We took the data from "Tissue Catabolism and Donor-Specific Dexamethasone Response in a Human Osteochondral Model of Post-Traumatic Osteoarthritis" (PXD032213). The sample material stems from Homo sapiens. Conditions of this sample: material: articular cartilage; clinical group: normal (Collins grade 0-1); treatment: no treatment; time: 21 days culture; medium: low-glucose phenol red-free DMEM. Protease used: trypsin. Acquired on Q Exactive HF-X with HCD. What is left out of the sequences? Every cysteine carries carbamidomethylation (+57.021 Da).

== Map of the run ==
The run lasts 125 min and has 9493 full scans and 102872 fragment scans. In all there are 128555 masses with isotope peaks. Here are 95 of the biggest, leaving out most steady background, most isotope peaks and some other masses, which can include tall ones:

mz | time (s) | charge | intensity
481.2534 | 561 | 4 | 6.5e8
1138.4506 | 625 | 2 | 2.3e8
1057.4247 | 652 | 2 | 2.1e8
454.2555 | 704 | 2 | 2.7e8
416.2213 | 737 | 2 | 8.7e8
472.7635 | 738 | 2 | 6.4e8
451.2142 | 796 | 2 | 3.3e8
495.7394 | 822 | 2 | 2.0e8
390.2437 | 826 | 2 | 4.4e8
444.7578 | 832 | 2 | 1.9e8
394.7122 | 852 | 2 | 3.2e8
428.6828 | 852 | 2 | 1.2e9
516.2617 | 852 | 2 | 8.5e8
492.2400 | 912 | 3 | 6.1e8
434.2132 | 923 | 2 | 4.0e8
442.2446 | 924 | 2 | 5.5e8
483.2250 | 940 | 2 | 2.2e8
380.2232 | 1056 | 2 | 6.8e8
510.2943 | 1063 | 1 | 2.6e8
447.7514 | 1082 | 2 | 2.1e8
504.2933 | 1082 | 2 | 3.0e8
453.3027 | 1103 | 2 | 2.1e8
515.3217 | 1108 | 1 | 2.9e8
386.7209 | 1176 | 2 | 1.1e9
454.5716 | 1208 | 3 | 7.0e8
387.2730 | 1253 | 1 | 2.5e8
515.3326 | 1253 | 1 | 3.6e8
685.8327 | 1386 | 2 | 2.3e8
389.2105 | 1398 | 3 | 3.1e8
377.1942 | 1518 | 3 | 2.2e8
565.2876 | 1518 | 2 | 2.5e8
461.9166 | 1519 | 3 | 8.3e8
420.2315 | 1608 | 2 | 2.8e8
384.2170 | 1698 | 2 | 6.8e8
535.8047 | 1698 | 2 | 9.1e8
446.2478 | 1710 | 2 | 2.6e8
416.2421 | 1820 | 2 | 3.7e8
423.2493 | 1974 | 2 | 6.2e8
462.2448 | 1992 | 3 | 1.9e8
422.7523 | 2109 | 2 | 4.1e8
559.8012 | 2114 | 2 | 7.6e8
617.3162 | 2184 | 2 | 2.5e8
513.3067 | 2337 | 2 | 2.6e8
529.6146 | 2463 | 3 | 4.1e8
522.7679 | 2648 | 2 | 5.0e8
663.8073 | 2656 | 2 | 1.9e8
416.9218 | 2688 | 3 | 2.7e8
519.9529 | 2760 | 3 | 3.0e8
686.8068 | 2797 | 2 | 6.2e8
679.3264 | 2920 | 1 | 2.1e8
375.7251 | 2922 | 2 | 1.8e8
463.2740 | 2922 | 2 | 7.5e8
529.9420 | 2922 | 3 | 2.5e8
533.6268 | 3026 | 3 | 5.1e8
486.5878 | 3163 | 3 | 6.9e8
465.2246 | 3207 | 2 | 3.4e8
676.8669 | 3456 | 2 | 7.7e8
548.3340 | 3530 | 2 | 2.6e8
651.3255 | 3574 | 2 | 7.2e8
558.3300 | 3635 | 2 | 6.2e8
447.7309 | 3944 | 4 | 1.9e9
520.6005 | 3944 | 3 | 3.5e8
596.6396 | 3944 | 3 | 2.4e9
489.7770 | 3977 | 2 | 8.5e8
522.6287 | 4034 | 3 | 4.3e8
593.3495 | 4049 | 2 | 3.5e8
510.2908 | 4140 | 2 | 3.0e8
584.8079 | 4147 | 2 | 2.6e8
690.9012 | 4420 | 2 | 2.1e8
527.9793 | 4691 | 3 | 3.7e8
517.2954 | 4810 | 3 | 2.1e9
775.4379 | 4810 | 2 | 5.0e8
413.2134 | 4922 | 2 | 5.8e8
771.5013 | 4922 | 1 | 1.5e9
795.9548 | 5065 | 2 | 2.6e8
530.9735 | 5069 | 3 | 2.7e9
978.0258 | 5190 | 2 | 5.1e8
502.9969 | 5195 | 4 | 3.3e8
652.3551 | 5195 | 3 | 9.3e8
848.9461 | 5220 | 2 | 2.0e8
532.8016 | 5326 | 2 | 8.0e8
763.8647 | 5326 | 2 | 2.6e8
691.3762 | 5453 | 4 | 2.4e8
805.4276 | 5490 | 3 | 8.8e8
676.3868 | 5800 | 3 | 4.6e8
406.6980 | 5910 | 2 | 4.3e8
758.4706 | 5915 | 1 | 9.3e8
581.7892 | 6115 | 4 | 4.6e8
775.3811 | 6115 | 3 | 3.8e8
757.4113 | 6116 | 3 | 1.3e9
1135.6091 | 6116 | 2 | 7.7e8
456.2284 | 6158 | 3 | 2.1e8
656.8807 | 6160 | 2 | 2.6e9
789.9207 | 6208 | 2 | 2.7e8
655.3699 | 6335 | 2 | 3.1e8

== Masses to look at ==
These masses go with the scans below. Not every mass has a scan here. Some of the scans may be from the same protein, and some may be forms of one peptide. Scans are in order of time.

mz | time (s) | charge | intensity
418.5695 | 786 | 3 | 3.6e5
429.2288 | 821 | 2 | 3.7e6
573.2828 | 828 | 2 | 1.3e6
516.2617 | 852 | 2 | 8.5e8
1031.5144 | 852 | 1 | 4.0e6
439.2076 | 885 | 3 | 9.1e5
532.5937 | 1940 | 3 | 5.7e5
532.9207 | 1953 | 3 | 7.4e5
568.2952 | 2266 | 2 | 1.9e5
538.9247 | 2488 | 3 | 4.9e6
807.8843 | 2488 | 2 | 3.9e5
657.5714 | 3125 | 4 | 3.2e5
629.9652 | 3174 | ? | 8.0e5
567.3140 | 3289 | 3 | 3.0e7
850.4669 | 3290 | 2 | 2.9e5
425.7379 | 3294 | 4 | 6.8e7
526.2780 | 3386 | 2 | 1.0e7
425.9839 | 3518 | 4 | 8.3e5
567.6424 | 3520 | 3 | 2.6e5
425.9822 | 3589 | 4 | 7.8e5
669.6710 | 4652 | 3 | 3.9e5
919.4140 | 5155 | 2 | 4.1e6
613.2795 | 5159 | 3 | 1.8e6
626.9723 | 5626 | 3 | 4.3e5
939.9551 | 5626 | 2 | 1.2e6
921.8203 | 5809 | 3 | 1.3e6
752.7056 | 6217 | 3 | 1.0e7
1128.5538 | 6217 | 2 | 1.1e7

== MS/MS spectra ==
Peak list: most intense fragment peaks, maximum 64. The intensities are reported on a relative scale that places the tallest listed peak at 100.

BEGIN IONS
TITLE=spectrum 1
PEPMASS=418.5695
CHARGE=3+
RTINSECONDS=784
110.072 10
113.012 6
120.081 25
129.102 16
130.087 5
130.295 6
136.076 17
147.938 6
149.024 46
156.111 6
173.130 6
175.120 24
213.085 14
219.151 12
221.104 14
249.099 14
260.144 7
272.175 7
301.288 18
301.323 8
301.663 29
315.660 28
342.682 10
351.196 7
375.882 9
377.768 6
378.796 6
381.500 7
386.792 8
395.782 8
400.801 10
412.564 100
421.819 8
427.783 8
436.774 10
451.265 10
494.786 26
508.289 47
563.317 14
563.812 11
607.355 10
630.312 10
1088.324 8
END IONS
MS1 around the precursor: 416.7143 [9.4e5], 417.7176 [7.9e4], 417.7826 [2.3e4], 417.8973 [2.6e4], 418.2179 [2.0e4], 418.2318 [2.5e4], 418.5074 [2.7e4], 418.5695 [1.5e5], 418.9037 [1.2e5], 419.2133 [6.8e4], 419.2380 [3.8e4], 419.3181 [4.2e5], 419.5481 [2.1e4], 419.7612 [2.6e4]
Possible identities:
1. QHRPQVGYIR - 0.99
From: Cartilage oligomeric matrix protein (COMP, P49747) (or a close relative)
Fragment ions: 175.120: y1 +R, 451.265: y3 +YI, 508.289: y4 +G, 607.355: y5 +V, 494.786: y8^2+ +RPQ, 563.317: y9^2+ +H, 375.882: y9^3+, 260.144: b4^2+, 249.099: b2-17, 630.312: b5-17, 315.660: b5-17^2+, 412.564: p-18^3+, 110.072: Imm-H, 136.076: Imm-Y

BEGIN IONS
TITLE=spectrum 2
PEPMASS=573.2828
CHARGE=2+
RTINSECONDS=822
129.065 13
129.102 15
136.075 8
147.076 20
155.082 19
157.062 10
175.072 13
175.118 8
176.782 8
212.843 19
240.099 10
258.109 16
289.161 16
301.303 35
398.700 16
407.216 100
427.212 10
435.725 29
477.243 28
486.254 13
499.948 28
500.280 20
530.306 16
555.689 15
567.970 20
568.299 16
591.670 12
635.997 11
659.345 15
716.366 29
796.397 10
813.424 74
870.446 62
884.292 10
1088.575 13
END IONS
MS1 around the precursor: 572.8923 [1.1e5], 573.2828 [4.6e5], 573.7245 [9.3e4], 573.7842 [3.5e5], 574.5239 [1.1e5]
Possible identities:
1. SSTGPGEQLRN - 0.99
From: Cartilage oligomeric matrix protein (COMP, P49747)
Fragment ions: 289.161: y2 +RN, 530.306: y4 +QL, 659.345: y5 +E, 716.366: y6 +G, 813.424: y7 +P, 407.216: y7^2+, 870.446: y8 +G, 435.725: y8^2+, 486.254: y9^2+ +T, 175.072: b2 +SS, 796.397: y7-17, 398.700: y7-17^2+, 427.212: y8-17^2+, 477.243: y9-18^2+, 157.062: b2-18, 258.109: b3-18, 147.076: a2, 155.082: int(GP)

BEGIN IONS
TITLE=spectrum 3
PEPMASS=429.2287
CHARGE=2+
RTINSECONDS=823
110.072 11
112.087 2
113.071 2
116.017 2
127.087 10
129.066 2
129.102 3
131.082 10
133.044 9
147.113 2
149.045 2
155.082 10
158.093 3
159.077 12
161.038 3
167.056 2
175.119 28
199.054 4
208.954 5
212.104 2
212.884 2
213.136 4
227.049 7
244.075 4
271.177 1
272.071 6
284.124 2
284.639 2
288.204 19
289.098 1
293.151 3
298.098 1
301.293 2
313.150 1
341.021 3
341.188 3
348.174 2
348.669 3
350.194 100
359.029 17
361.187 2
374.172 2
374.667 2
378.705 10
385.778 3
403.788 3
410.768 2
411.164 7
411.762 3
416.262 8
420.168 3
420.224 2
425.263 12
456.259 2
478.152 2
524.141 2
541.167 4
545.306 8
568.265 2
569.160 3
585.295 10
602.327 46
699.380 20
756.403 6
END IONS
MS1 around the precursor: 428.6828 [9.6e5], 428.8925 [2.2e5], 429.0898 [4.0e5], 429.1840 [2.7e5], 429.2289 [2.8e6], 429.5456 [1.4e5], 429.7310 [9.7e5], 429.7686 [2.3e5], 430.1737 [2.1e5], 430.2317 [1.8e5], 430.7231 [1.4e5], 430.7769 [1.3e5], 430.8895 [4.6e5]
Possible identities:
1. TGPGEQLR - 0.99
From: Cartilage oligomeric matrix protein (COMP, P49747)
Fragment ions: 175.119: y1 +R, 288.204: y2 +L, 416.262: y3 +Q, 545.306: y4 +E, 602.327: y5 +G, 699.380: y6 +P, 350.194: y6^2+, 756.403: y7 +G, 378.705: y7^2+, 159.077: b2 +TG, 313.150: b4 +PG, 158.093: y1-17, 271.177: y2-17, 585.295: y5-17, 293.151: y5-17^2+, 341.188: y6-18^2+, 131.082: a2, 420.224: p-18^2+, 127.087: int(GP-28), 155.082: int(GP), 212.104: int(GPG), 284.124: int(PGE), 112.087: Imm-R-17

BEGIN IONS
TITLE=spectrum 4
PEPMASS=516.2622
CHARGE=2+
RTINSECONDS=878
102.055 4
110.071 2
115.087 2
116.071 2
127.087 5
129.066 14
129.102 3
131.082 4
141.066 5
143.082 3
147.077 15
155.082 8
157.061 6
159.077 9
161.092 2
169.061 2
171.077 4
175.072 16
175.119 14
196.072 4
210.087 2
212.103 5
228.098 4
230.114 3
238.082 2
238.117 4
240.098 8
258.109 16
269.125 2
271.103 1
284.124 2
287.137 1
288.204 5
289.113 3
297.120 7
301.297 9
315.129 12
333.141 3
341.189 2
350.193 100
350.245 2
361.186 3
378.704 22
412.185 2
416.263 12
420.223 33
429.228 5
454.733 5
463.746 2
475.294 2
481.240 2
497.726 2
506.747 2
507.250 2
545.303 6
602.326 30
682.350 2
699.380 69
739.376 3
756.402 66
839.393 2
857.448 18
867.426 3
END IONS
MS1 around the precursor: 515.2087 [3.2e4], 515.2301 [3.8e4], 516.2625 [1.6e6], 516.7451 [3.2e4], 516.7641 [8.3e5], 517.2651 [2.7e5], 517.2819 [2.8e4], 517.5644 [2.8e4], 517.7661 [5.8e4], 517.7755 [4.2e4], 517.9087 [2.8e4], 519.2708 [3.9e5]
Compared with scan 2, the neutral mass is about 114.04 Da lighter. Shared peaks include scan 2's b2. Shifted by that mass: that scan's y2 to 175.119 (y1 here), y4 to 416.263 (y3 here), y5 to 545.303 (y4 here), y6 to 602.326 (y5 here), y7 to 699.380 (y6 here).
Possible identities:
1. SSTGPGEQLR - 0.99
From: Cartilage oligomeric matrix protein (COMP, P49747)
Fragment ions: 175.119: y1 +R, 288.204: y2 +L, 416.263: y3 +Q, 545.303: y4 +E, 602.326: y5 +G, 699.380: y6 +P, 350.193: y6^2+, 756.402: y7 +G, 378.704: y7^2+, 857.448: y8 +T, 429.228: y8^2+, 175.072: b2 +SS, 333.141: b4 +TG, 682.350: y6-17, 341.189: y6-18^2+, 739.376: y7-17, 420.223: y8-18^2+, 157.061: b2-18, 258.109: b3-18, 315.129: b4-18, 412.185: b5-18, 839.393: b9-18, 147.077: a2, 507.250: p-18^2+, 127.087: int(GP-28), 131.082: int(TG-28), 141.066: int(TG-18), 155.082: int(GP), 159.077: int(TG), 212.103: int(GPG), 284.124: int(PGE), 102.055: Imm-E

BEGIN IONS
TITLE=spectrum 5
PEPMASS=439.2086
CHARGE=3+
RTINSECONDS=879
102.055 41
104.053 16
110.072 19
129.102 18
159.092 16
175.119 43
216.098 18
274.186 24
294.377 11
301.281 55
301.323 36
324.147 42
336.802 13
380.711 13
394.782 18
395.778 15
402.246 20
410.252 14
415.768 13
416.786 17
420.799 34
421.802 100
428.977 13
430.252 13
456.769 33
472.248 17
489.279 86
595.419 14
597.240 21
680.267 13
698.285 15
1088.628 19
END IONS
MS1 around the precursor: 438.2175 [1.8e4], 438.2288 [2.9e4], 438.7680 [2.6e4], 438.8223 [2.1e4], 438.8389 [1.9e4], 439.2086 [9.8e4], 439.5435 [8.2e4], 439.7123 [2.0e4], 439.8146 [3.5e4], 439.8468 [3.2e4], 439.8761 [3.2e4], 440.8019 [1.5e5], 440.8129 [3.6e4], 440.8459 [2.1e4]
Possible identities:
1. WHTGDTESQVR - 0.99
From: Cartilage oligomeric matrix protein (COMP, P49747)
Fragment ions: 175.119: y1 +R, 274.186: y2 +V, 402.246: y3 +Q, 489.279: y4 +S, 324.147: b2 +WH, 597.240: b5 +TGD, 698.285: b6 +T, 472.248: y4-17, 102.055: Imm-E, 110.072: Imm-H, 159.092: Imm-W

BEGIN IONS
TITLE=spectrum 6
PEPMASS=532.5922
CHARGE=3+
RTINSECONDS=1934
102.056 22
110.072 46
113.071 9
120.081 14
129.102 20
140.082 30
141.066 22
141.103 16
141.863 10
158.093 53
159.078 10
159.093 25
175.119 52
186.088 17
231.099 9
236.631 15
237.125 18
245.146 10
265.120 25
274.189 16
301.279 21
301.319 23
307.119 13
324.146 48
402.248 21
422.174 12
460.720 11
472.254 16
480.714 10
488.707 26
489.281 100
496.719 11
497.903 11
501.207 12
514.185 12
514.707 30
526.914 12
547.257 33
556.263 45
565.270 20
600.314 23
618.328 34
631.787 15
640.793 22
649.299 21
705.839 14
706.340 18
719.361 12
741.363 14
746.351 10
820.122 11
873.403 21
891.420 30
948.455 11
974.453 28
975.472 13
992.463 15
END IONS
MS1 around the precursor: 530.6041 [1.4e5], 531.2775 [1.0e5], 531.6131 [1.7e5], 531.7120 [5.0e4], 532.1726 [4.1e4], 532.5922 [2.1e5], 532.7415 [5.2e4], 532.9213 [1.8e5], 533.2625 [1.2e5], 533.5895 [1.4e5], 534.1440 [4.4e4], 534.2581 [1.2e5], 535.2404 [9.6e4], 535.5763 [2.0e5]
Possible identities: no peptide assigned

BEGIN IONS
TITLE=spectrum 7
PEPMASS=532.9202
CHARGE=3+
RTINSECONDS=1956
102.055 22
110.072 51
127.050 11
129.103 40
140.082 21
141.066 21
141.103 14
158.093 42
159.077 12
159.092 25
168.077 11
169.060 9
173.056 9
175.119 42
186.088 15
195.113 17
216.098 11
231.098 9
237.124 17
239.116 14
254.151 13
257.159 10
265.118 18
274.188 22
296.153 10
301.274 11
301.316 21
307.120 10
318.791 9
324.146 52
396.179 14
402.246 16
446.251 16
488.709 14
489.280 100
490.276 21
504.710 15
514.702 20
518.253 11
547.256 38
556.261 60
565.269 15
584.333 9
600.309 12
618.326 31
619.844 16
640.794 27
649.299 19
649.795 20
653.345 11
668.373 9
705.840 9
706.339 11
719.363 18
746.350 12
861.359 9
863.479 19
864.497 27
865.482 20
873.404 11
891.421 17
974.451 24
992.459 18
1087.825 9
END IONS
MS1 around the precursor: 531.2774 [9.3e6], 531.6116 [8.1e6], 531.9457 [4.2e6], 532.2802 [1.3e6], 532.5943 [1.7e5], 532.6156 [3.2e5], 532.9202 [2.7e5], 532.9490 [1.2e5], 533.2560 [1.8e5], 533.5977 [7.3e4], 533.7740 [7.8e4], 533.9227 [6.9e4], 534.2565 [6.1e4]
Possible identities: unassigned

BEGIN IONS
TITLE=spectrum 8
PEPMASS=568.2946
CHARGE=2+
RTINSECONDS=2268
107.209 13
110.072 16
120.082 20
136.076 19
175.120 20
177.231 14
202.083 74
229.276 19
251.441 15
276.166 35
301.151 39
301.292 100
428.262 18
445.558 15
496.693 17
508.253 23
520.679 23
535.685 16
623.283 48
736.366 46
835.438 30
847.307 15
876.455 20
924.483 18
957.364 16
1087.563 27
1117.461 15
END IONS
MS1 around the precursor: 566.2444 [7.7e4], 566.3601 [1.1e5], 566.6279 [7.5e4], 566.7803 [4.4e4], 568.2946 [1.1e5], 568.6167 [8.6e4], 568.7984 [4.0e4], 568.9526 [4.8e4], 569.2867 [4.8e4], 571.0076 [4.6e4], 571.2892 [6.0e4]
Possible identities:
1. SNVVLDTTMR - 0.99
From: Cartilage oligomeric matrix protein (COMP, P49747)
Fragment ions: 175.120: y1 +R, 508.253: y4 +TTM, 623.283: y5 +D, 736.366: y6 +L, 835.438: y7 +V, 202.083: b2 +SN, 301.151: b3 +V

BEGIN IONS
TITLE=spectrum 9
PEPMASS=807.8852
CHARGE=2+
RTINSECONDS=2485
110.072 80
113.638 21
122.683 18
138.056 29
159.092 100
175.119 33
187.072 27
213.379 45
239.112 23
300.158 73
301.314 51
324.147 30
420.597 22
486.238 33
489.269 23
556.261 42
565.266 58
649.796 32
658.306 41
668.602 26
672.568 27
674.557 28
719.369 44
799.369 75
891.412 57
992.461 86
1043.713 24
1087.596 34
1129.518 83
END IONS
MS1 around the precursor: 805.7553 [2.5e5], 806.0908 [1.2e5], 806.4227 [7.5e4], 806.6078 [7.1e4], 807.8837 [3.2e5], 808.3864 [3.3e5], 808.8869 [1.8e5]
Possible identities:
1. N(deam)ALWHTGDTESQVR - 0.98
From: Cartilage oligomeric matrix protein (COMP, P49747)
Fragment ions: 175.119: y1 +R, 489.269: y4 +SQV, 719.369: y6 +TE, 891.412: y8 +GD, 992.461: y9 +T, 1129.518: y10 +H, 565.266: y10^2+, 658.306: y11^2+ +W, 187.072: b2 +N(deam)A, 300.158: b3 +L, 486.238: b4 +W, 556.261: y10-18^2+, 649.796: y11-17^2+, 799.369: p-17^2+, 239.112: int(HT), 324.147: int(WH), 110.072: Imm-H, 159.092: Imm-W

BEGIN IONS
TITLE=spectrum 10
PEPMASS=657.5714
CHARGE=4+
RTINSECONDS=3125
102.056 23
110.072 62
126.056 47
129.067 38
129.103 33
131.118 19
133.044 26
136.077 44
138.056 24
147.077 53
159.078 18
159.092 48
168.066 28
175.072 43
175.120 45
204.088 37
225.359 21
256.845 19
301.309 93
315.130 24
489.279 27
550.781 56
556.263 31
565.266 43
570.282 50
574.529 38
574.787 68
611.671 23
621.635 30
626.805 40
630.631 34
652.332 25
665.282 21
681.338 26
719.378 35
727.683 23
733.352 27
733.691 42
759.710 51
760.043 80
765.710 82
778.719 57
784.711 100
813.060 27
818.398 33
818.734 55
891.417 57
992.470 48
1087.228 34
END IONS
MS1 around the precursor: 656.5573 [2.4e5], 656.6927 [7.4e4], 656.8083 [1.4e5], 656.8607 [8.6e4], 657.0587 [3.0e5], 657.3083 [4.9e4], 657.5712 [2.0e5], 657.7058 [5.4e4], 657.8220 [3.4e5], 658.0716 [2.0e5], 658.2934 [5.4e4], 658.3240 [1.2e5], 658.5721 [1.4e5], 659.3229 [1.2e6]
Against scan 9, the neutral mass is about 1012.50 Da heavier. Shared peaks include that scan's y1, y4, y6, y8, y9 and y10^2+.
Possible identities:
1. SSTGPGEQLRN(deam)ALWHTGDTESQVR - 0.60
2. SSTGPGEQ(deam)LRNALWHTGDTESQVR - 0.20
3. another sequence or form - 0.20
The doubt is over which residue is modified.
From: Cartilage oligomeric matrix protein (COMP, P49747), if the peptide is right
Fragment ions (best match): 175.120: y1 +R, 489.279: y4 +SQV, 719.378: y6 +TE, 891.417: y8 +GD, 992.470: y9 +T, 565.266: y10^2+ +H, 733.352: y19^3+, 765.710: y20^3+ +P, 784.711: y21^3+ +G, 175.072: b2 +SS, 818.398: b15^2+, 315.130: b4-18, 556.263: b11-17^2+, 147.077: a2, 102.056: Imm-E, 110.072: Imm-H, 159.092: Imm-W, 733.691: y19^3+ 13C

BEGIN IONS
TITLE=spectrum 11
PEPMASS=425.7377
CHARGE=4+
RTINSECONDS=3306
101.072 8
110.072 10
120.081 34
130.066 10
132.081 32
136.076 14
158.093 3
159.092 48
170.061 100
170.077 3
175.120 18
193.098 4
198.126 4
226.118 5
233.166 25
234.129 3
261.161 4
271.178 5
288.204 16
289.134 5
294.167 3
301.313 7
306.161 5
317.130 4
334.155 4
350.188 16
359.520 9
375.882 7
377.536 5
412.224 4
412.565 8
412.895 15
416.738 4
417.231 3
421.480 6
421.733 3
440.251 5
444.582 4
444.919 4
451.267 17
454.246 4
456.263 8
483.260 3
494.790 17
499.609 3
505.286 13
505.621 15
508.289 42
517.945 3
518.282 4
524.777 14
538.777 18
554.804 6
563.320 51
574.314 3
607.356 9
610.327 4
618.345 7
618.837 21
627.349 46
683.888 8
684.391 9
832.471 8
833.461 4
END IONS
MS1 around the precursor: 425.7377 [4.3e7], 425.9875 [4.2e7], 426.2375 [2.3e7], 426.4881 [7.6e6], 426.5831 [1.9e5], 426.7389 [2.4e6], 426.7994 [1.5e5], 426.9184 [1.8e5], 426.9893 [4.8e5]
Compared with scan 1, the neutral mass is about 446.24 Da heavier. Recurring here: scan 1's y1, y3, y4, y5, y8^2+, y9^2+ and y9^3+. Moved by the same mass, divided by the ion's charge: that scan's b4^2+ to 483.260 (b7^2+ here).
Possible identities:
1. WFLQHRPQVGYIR - 0.99
From: Cartilage oligomeric matrix protein (COMP, P49747) (or a close relative)
Fragment ions: 175.120: y1 +R, 288.204: y2 +I, 451.267: y3 +Y, 508.289: y4 +G, 607.356: y5 +V, 832.471: y7 +PQ, 416.738: y7^2+, 494.790: y8^2+ +R, 563.320: y9^2+ +H, 375.882: y9^3+, 627.349: y10^2+ +Q, 683.888: y11^2+ +L, 456.263: y11^3+, 505.286: y12^3+ +F, 334.155: b2 +WF, 483.260: b7^2+, 158.093: y1-17, 271.178: y2-17, 554.804: y9-17^2+, 618.837: y10-17^2+, 538.777: b8-17^2+, 306.161: a2, 421.480: p-17^4+, 198.126: int(PQ-28), 226.118: int(PQ), 233.166: int(FL-28), 261.161: int(FL), 294.167: int(HR), 101.072: Imm-Q, 110.072: Imm-H, 120.081: Imm-F, 136.076: Imm-Y, 159.092: Imm-W, 421.733: p-17^4+ 13C, 505.621: y12^3+ 13C, 684.391: y11^2+ 13C

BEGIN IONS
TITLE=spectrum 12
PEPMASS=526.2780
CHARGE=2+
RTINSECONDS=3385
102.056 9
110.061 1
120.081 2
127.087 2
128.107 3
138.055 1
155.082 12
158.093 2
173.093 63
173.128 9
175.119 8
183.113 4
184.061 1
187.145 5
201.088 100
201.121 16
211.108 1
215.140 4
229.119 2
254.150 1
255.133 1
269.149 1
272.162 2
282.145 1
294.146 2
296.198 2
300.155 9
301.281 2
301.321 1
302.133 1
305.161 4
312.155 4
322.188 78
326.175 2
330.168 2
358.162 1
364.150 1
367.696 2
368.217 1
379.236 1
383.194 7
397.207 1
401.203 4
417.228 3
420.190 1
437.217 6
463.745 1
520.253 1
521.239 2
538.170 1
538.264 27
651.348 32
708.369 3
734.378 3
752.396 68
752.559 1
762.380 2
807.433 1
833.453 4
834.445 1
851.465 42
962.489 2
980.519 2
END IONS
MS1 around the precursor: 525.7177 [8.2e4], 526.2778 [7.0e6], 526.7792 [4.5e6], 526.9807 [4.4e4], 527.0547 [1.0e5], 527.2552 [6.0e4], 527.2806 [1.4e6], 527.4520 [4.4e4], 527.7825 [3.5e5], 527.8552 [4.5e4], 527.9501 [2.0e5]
Possible identities:
1. AEVTLTDFR - 0.99
From: Cartilage oligomeric matrix protein (COMP, P49747) (or a close relative)
Fragment ions: 175.119: y1 +R, 322.188: y2 +F, 437.217: y3 +D, 538.264: y4 +T, 651.348: y5 +L, 326.175: y5^2+, 752.396: y6 +T, 851.465: y7 +V, 201.088: b2 +AE, 300.155: b3 +V, 401.203: b4 +T, 158.093: y1-17, 305.161: y2-17, 420.190: y3-17, 520.253: y4-18, 521.239: y4-17, 367.696: y6-18^2+, 833.453: y7-18, 834.445: y7-17, 417.228: y7-18^2+, 962.489: y8-18, 282.145: b3-18, 383.194: b4-18, 173.093: a2, 272.162: a3, 187.145: int(TL-28), 211.108: int(EV-18), 215.140: int(TL), 229.119: int(EV), 312.155: int(EVT-18), 330.168: int(EVT), 364.150: int(TDF), 102.056: Imm-E, 120.081: Imm-F

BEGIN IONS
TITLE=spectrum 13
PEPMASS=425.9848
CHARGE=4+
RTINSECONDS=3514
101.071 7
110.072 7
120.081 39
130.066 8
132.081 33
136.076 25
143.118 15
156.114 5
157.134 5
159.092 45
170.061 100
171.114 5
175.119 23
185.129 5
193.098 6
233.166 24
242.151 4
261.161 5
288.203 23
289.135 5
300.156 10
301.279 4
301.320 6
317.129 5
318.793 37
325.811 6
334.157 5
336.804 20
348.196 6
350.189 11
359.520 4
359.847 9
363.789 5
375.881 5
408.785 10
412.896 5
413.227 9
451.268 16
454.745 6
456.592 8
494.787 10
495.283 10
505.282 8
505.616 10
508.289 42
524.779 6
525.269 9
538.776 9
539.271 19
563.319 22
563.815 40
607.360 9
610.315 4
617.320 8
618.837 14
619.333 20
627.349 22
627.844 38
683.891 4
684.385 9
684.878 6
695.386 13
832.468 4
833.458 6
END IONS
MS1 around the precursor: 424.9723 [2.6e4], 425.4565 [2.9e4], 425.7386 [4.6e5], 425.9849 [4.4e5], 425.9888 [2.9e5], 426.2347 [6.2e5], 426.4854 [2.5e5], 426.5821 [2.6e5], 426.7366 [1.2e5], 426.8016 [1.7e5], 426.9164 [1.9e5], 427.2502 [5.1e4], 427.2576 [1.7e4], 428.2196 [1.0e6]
Against scan 11, this peptide measures about 0.99 Da heavier. Recurring here: scan 11's b2, y1, y2, y3, y4 and y5. Shifted by that mass, divided by the ion's charge: that scan's y7 to 833.458, y8^2+ to 495.283, y9^2+ to 563.815, y10^2+ to 627.844, y11^2+ to 684.385.
Possible identities:
1. WFLQHRPQ(deam)VGYIR - 0.70
2. WFLQ(deam)HRPQVGYIR - 0.20
The doubt is over which residue is modified.
From: Cartilage oligomeric matrix protein (COMP, P49747) (or a close relative)
Fragment ions (best match): 175.119: y1 +R, 288.203: y2 +I, 451.268: y3 +Y, 508.289: y4 +G, 607.360: y5 +V, 833.458: y7 +PQ(deam), 495.283: y8^2+ +R, 563.815: y9^2+ +H, 627.844: y10^2+ +Q, 684.385: y11^2+ +L, 456.592: y11^3+, 505.616: y12^3+ +F, 334.157: b2 +WF, 619.333: y10-17^2+, 538.776: b8-18^2+, 539.271: b8-17^2+, 617.320: b10-17^2+, 233.166: int(FL-28), 242.151: int(LQ), 261.161: int(FL), 101.071: Imm-Q, 110.072: Imm-H, 120.081: Imm-F, 136.076: Imm-Y, 159.092: Imm-W

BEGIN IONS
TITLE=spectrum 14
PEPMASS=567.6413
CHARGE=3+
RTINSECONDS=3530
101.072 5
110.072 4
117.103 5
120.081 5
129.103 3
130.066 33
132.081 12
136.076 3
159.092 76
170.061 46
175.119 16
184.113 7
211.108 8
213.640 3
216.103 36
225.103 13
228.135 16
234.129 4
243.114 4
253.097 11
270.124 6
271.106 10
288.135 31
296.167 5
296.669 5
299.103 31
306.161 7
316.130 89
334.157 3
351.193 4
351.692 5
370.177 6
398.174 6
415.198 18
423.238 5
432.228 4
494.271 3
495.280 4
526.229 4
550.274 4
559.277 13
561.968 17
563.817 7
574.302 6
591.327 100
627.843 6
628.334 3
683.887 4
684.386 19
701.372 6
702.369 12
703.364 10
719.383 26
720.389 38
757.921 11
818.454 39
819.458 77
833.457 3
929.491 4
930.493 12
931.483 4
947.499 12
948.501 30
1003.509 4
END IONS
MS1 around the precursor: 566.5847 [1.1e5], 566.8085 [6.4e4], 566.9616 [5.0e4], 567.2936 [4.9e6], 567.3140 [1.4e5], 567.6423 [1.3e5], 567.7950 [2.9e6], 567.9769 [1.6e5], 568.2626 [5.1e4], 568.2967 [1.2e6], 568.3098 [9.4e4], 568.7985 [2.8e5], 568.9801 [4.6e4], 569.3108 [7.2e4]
Against scan 11, the neutral mass is about 0.98 Da heavier. Recurring here: scan 11's b2 and y1. Moved by the same mass, divided by the ion's charge: scan 11's y7 to 833.457, y8^2+ to 495.280, y9^2+ to 563.817, y10^2+ to 627.843, y11^2+ to 684.386.
Possible identities:
1. WFLQHRPQ(deam)VGYIR - 0.80
2. another sequence or form - 0.20
From: Cartilage oligomeric matrix protein (COMP, P49747) (or a close relative), if the peptide is right
Fragment ions: 175.119: y1 +R, 833.457: y7, 495.280: y8^2+ +R, 563.817: y9^2+ +H, 627.843: y10^2+ +Q, 684.386: y11^2+ +L, 757.921: y12^2+ +F, 334.157: b2 +WF, 719.383: y6-17, 947.499: b7-18, 306.161: a2, 561.968: p-17^3+, 101.072: Imm-Q, 110.072: Imm-H, 120.081: Imm-F, 136.076: Imm-Y, 159.092: Imm-W

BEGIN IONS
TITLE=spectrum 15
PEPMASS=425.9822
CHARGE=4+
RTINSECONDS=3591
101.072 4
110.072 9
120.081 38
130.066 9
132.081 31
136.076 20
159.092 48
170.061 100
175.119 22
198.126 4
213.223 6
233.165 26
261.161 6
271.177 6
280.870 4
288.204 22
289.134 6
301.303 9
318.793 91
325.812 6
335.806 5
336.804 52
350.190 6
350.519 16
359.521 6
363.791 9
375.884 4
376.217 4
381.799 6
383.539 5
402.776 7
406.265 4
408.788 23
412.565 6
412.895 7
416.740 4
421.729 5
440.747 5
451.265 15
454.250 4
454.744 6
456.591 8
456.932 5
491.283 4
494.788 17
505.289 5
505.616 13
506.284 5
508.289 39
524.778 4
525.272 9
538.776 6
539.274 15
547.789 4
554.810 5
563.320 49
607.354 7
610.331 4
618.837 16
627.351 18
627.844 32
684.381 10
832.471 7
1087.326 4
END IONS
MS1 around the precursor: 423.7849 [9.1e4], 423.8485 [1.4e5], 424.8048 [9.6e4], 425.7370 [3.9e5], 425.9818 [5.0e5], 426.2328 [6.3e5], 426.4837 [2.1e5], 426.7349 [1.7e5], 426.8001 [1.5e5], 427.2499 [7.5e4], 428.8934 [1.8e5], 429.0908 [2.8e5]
Against scan 11, this peptide measures about 0.98 Da heavier. Recurring here: that scan's y3, y4, y5, y7, y7^2+, y8^2+, y9^2+ and y9^3+. Shifted by that mass, divided by the ion's charge: that scan's y10^2+ to 627.844, y11^2+ to 684.381, y11^3+ to 456.591, y12^3+ to 505.616.
Possible identities:
1. WFLQ(deam)HRPQVGYIR - 0.95
From: Cartilage oligomeric matrix protein (COMP, P49747) (or a close relative)
Fragment ions: 175.119: y1 +R, 288.204: y2 +I, 451.265: y3 +Y, 508.289: y4 +G, 607.354: y5 +V, 832.471: y7 +PQ, 416.740: y7^2+, 494.788: y8^2+ +R, 563.320: y9^2+ +H, 375.884: y9^3+, 627.844: y10^2+ +Q(deam), 684.381: y11^2+ +L, 456.591: y11^3+, 505.616: y12^3+ +F, 547.789: b8^2+, 271.177: y2-17, 554.810: y9-17^2+, 538.776: b8-18^2+, 539.274: b8-17^2+, 421.729: p-17^4+, 233.165: int(FL-28), 261.161: int(FL), 101.072: Imm-Q, 110.072: Imm-H, 120.081: Imm-F, 136.076: Imm-Y, 159.092: Imm-W, 376.217: y9^3+ 13C

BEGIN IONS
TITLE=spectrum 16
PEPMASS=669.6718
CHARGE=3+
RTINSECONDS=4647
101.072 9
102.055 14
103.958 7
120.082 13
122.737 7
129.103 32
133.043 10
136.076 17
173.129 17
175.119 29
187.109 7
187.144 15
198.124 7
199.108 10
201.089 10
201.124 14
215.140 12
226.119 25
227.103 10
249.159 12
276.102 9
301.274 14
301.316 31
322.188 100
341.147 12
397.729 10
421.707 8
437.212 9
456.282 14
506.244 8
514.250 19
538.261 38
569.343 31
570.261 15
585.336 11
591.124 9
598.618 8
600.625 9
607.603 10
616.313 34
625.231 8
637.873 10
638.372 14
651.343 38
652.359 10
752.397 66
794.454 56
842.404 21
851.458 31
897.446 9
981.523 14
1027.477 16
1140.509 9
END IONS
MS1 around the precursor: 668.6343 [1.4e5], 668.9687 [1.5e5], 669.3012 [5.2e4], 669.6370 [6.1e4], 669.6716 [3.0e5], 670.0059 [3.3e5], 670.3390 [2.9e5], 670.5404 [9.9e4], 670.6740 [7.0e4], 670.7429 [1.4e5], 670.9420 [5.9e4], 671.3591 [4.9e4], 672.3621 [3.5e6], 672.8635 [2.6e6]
Compared with scan 12, the neutral mass is about 955.45 Da heavier. Recurring here: that scan's y1, y2, y3, y4, y5, y6 and y7.
Possible identities:
1. KIDVCPENAEVTLTDFR - 0.99
From: Cartilage oligomeric matrix protein (COMP, P49747)
Fragment ions: 175.119: y1 +R, 322.188: y2 +F, 437.212: y3 +D, 538.261: y4 +T, 651.343: y5 +L, 752.397: y6 +T, 851.458: y7 +V, 456.282: b4, 616.313: b5 +C, 842.404: b7 +PE, 421.707: b7^2+, 1027.477: b9 +NA, 514.250: b9^2+, 570.261: b10-17^2+, 173.129: int(VT-28), 187.144: int(TL-28), 199.108: int(PE-28), 201.089: int(AE), 201.124: int(VT), 215.140: int(TL), 227.103: int(PE), 341.147: int(PEN), 102.055: Imm-E, 120.082: Imm-F, 133.043: Imm-C(cam)

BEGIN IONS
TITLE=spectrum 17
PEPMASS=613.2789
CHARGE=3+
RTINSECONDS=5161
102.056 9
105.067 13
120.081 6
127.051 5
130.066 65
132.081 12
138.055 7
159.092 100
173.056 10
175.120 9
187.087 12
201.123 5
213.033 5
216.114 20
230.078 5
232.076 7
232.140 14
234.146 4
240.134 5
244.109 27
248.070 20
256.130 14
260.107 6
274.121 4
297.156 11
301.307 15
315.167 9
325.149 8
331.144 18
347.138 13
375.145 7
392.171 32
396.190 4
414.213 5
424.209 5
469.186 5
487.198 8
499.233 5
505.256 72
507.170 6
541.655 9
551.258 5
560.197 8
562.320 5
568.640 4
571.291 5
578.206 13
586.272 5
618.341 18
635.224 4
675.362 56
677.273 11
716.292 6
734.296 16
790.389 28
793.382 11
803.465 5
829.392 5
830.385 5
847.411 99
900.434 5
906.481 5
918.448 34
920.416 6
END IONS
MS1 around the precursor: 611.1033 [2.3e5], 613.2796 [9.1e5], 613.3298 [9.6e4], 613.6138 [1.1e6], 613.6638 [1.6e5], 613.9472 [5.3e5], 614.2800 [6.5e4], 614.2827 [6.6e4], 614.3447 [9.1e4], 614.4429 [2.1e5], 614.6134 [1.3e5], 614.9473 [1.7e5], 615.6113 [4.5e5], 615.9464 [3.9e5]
Possible identities:
1. SCVCAVGWAGN(deam)GILCGR - 0.99
From: Cartilage oligomeric matrix protein (COMP, P49747)
Fragment ions: 175.120: y1 +R, 232.140: y2 +G, 392.171: y3 +C, 505.256: y4 +L, 618.341: y5 +I, 675.362: y6 +G, 790.389: y7 +N(deam), 847.411: y8 +G, 424.209: y8^2+, 918.448: y9 +A, 248.070: b2 +SC, 347.138: b3 +V, 507.170: b4 +C, 578.206: b5 +A, 677.273: b6 +V, 734.296: b7 +G, 375.145: y3-17, 830.385: y8-17, 560.197: b5-18, 716.292: b7-18, 173.056: int(GN(deam)), 216.114: int(GW-28), 230.078: int(GN(deam)G), 232.076: int(CA), 244.109: int(GW), 260.107: int(CV), 274.121: int(LC), 331.144: int(VCA), 414.213: int(AVGW), 159.092: Imm-W

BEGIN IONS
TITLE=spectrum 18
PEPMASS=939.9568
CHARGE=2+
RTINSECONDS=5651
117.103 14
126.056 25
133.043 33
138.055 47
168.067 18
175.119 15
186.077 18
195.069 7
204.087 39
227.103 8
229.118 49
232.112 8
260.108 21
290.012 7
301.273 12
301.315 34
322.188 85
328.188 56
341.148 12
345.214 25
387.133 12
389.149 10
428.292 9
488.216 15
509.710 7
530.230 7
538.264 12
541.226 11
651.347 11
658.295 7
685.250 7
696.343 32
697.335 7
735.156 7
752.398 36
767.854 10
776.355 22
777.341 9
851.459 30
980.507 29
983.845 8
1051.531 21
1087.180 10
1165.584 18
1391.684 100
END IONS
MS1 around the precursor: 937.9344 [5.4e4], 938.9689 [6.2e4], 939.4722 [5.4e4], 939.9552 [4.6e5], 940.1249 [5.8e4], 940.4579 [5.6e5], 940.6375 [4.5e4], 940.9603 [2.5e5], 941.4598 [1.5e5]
Against scan 16, this peptide measures about 128.09 Da lighter. Recurring here: that scan's y1, y2, y4, y5, y6 and y7. Moved by the same mass: scan 16's b4 to 328.188 (b3 here), b5 to 488.216 (b4 here).
Possible identities:
1. IDVCPENAEVTLTDFR - 0.99
From: Cartilage oligomeric matrix protein (COMP, P49747) (or a close relative)
Fragment ions: 175.119: y1 +R, 322.188: y2 +F, 538.264: y4 +TD, 651.347: y5 +L, 752.398: y6 +T, 851.459: y7 +V, 980.507: y8 +E, 1051.531: y9 +A, 1165.584: y10 +N, 1391.684: y12 +PE, 696.343: y12^2+, 776.355: y13^2+ +C, 229.118: b2 +ID, 328.188: b3 +V, 488.216: b4 +C, 767.854: y13-17^2+, 227.103: int(PE), 232.112: int(VC-28), 260.108: int(VC), 341.148: int(PEN), 387.133: int(CPE), 541.226: int(PENAE), 133.043: Imm-C(cam)

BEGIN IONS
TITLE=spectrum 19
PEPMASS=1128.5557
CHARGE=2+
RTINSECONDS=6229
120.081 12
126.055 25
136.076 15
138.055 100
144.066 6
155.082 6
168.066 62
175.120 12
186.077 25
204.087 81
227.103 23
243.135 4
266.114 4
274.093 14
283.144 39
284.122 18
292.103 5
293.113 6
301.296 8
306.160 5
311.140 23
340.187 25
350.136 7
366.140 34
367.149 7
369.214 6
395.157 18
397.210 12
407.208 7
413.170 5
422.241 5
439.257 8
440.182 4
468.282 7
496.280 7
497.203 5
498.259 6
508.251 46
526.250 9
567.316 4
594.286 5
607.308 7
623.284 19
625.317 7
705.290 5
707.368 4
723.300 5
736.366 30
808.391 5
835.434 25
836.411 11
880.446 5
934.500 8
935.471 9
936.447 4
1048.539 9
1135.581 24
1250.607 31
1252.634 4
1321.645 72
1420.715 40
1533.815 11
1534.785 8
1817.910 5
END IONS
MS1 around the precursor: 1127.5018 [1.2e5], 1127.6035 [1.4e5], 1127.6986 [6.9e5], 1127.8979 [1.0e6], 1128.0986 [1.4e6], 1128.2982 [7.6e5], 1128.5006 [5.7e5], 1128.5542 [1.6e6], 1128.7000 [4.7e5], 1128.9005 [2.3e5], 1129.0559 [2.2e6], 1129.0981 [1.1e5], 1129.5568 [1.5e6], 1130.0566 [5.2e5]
Relative to scan 8, this peptide measures about 1120.52 Da heavier. The peaks in common include scan 8's y1, y4, y5, y6 and y7.
Possible identities:
1. FYEGPELVADSNVVLDTTMR - 0.99
From: Cartilage oligomeric matrix protein (COMP, P49747)
Fragment ions: 175.120: y1 +R, 306.160: y2 +M, 407.208: y3 +T, 508.251: y4 +T, 623.284: y5 +D, 736.366: y6 +L, 835.434: y7 +V, 934.500: y8 +V, 1048.539: y9 +N, 1135.581: y10 +S, 1250.607: y11 +D, 1321.645: y12 +A, 1420.715: y13 +V, 880.446: y16^2+ +PEL, 311.140: b2 +FY, 440.182: b3 +E, 497.203: b4 +G, 723.300: b6 +PE, 705.290: b6-18, 283.144: a2, 155.082: int(GP), 227.103: int(PE), 243.135: int(EL), 293.113: int(YE), 340.187: int(PEL), 350.136: int(YEG), 397.210: int(GPEL), 413.170: int(EGPE), 439.257: int(PELV), 625.317: int(PELVAD), 120.081: Imm-F, 136.076: Imm-Y

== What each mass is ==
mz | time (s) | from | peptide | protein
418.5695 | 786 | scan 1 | QHRPQVGYIR | COMP (or a close relative)
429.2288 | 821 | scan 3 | TGPGEQLR | COMP
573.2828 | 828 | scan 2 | SSTGPGEQLRN | COMP
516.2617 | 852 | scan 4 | SSTGPGEQLR | COMP
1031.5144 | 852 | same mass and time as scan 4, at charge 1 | SSTGPGEQLR | COMP
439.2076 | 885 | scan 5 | WHTGDTESQVR | COMP
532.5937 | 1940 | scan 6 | unlabelled | -
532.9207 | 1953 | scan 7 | unlabelled | -
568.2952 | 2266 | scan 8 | SNVVLDTTMR | COMP
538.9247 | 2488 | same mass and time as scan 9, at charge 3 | N(deam)ALWHTGDTESQVR | COMP
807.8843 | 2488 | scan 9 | N(deam)ALWHTGDTESQVR | COMP
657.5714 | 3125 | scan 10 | SSTGPGEQLRN(deam)ALWHTGDTESQVR (uncertain) | COMP, if the peptide is right
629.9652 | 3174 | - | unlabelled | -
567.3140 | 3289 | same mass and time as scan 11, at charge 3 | WFLQHRPQVGYIR | COMP (or a close relative)
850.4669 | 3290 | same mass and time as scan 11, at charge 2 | WFLQHRPQVGYIR | COMP (or a close relative)
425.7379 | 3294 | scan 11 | WFLQHRPQVGYIR | COMP (or a close relative)
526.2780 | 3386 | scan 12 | AEVTLTDFR | COMP (or a close relative)
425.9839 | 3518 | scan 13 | WFLQHRPQ(deam)VGYIR (site uncertain) | COMP (or a close relative)
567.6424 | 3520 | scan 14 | WFLQHRPQ(deam)VGYIR (uncertain) | COMP (or a close relative), if the peptide is right
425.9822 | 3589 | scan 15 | WFLQ(deam)HRPQVGYIR | COMP (or a close relative)
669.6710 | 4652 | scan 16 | KIDVCPENAEVTLTDFR | COMP
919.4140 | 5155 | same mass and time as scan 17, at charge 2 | SCVCAVGWAGN(deam)GILCGR | COMP
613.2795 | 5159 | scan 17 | SCVCAVGWAGN(deam)GILCGR | COMP
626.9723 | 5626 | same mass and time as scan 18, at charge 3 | IDVCPENAEVTLTDFR | COMP (or a close relative)
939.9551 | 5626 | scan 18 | IDVCPENAEVTLTDFR | COMP (or a close relative)
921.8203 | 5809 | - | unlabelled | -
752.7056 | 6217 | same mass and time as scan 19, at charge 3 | FYEGPELVADSNVVLDTTMR | COMP
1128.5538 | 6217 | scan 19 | FYEGPELVADSNVVLDTTMR | COMP

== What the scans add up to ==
- Scans 1, 2, 3, 4, 5, 8, 9, 11, 12, 13, 15, 16, 17, 18 and 19: 13 peptides of Cartilage oligomeric matrix protein (COMP, P49747). These scans cover residues 252-268, 516-532, 642-665, 684-696 and 699-718 of its 757 residues. 4 of the peptides could also come from a close relative. Scans 10 and 14 may belong here too.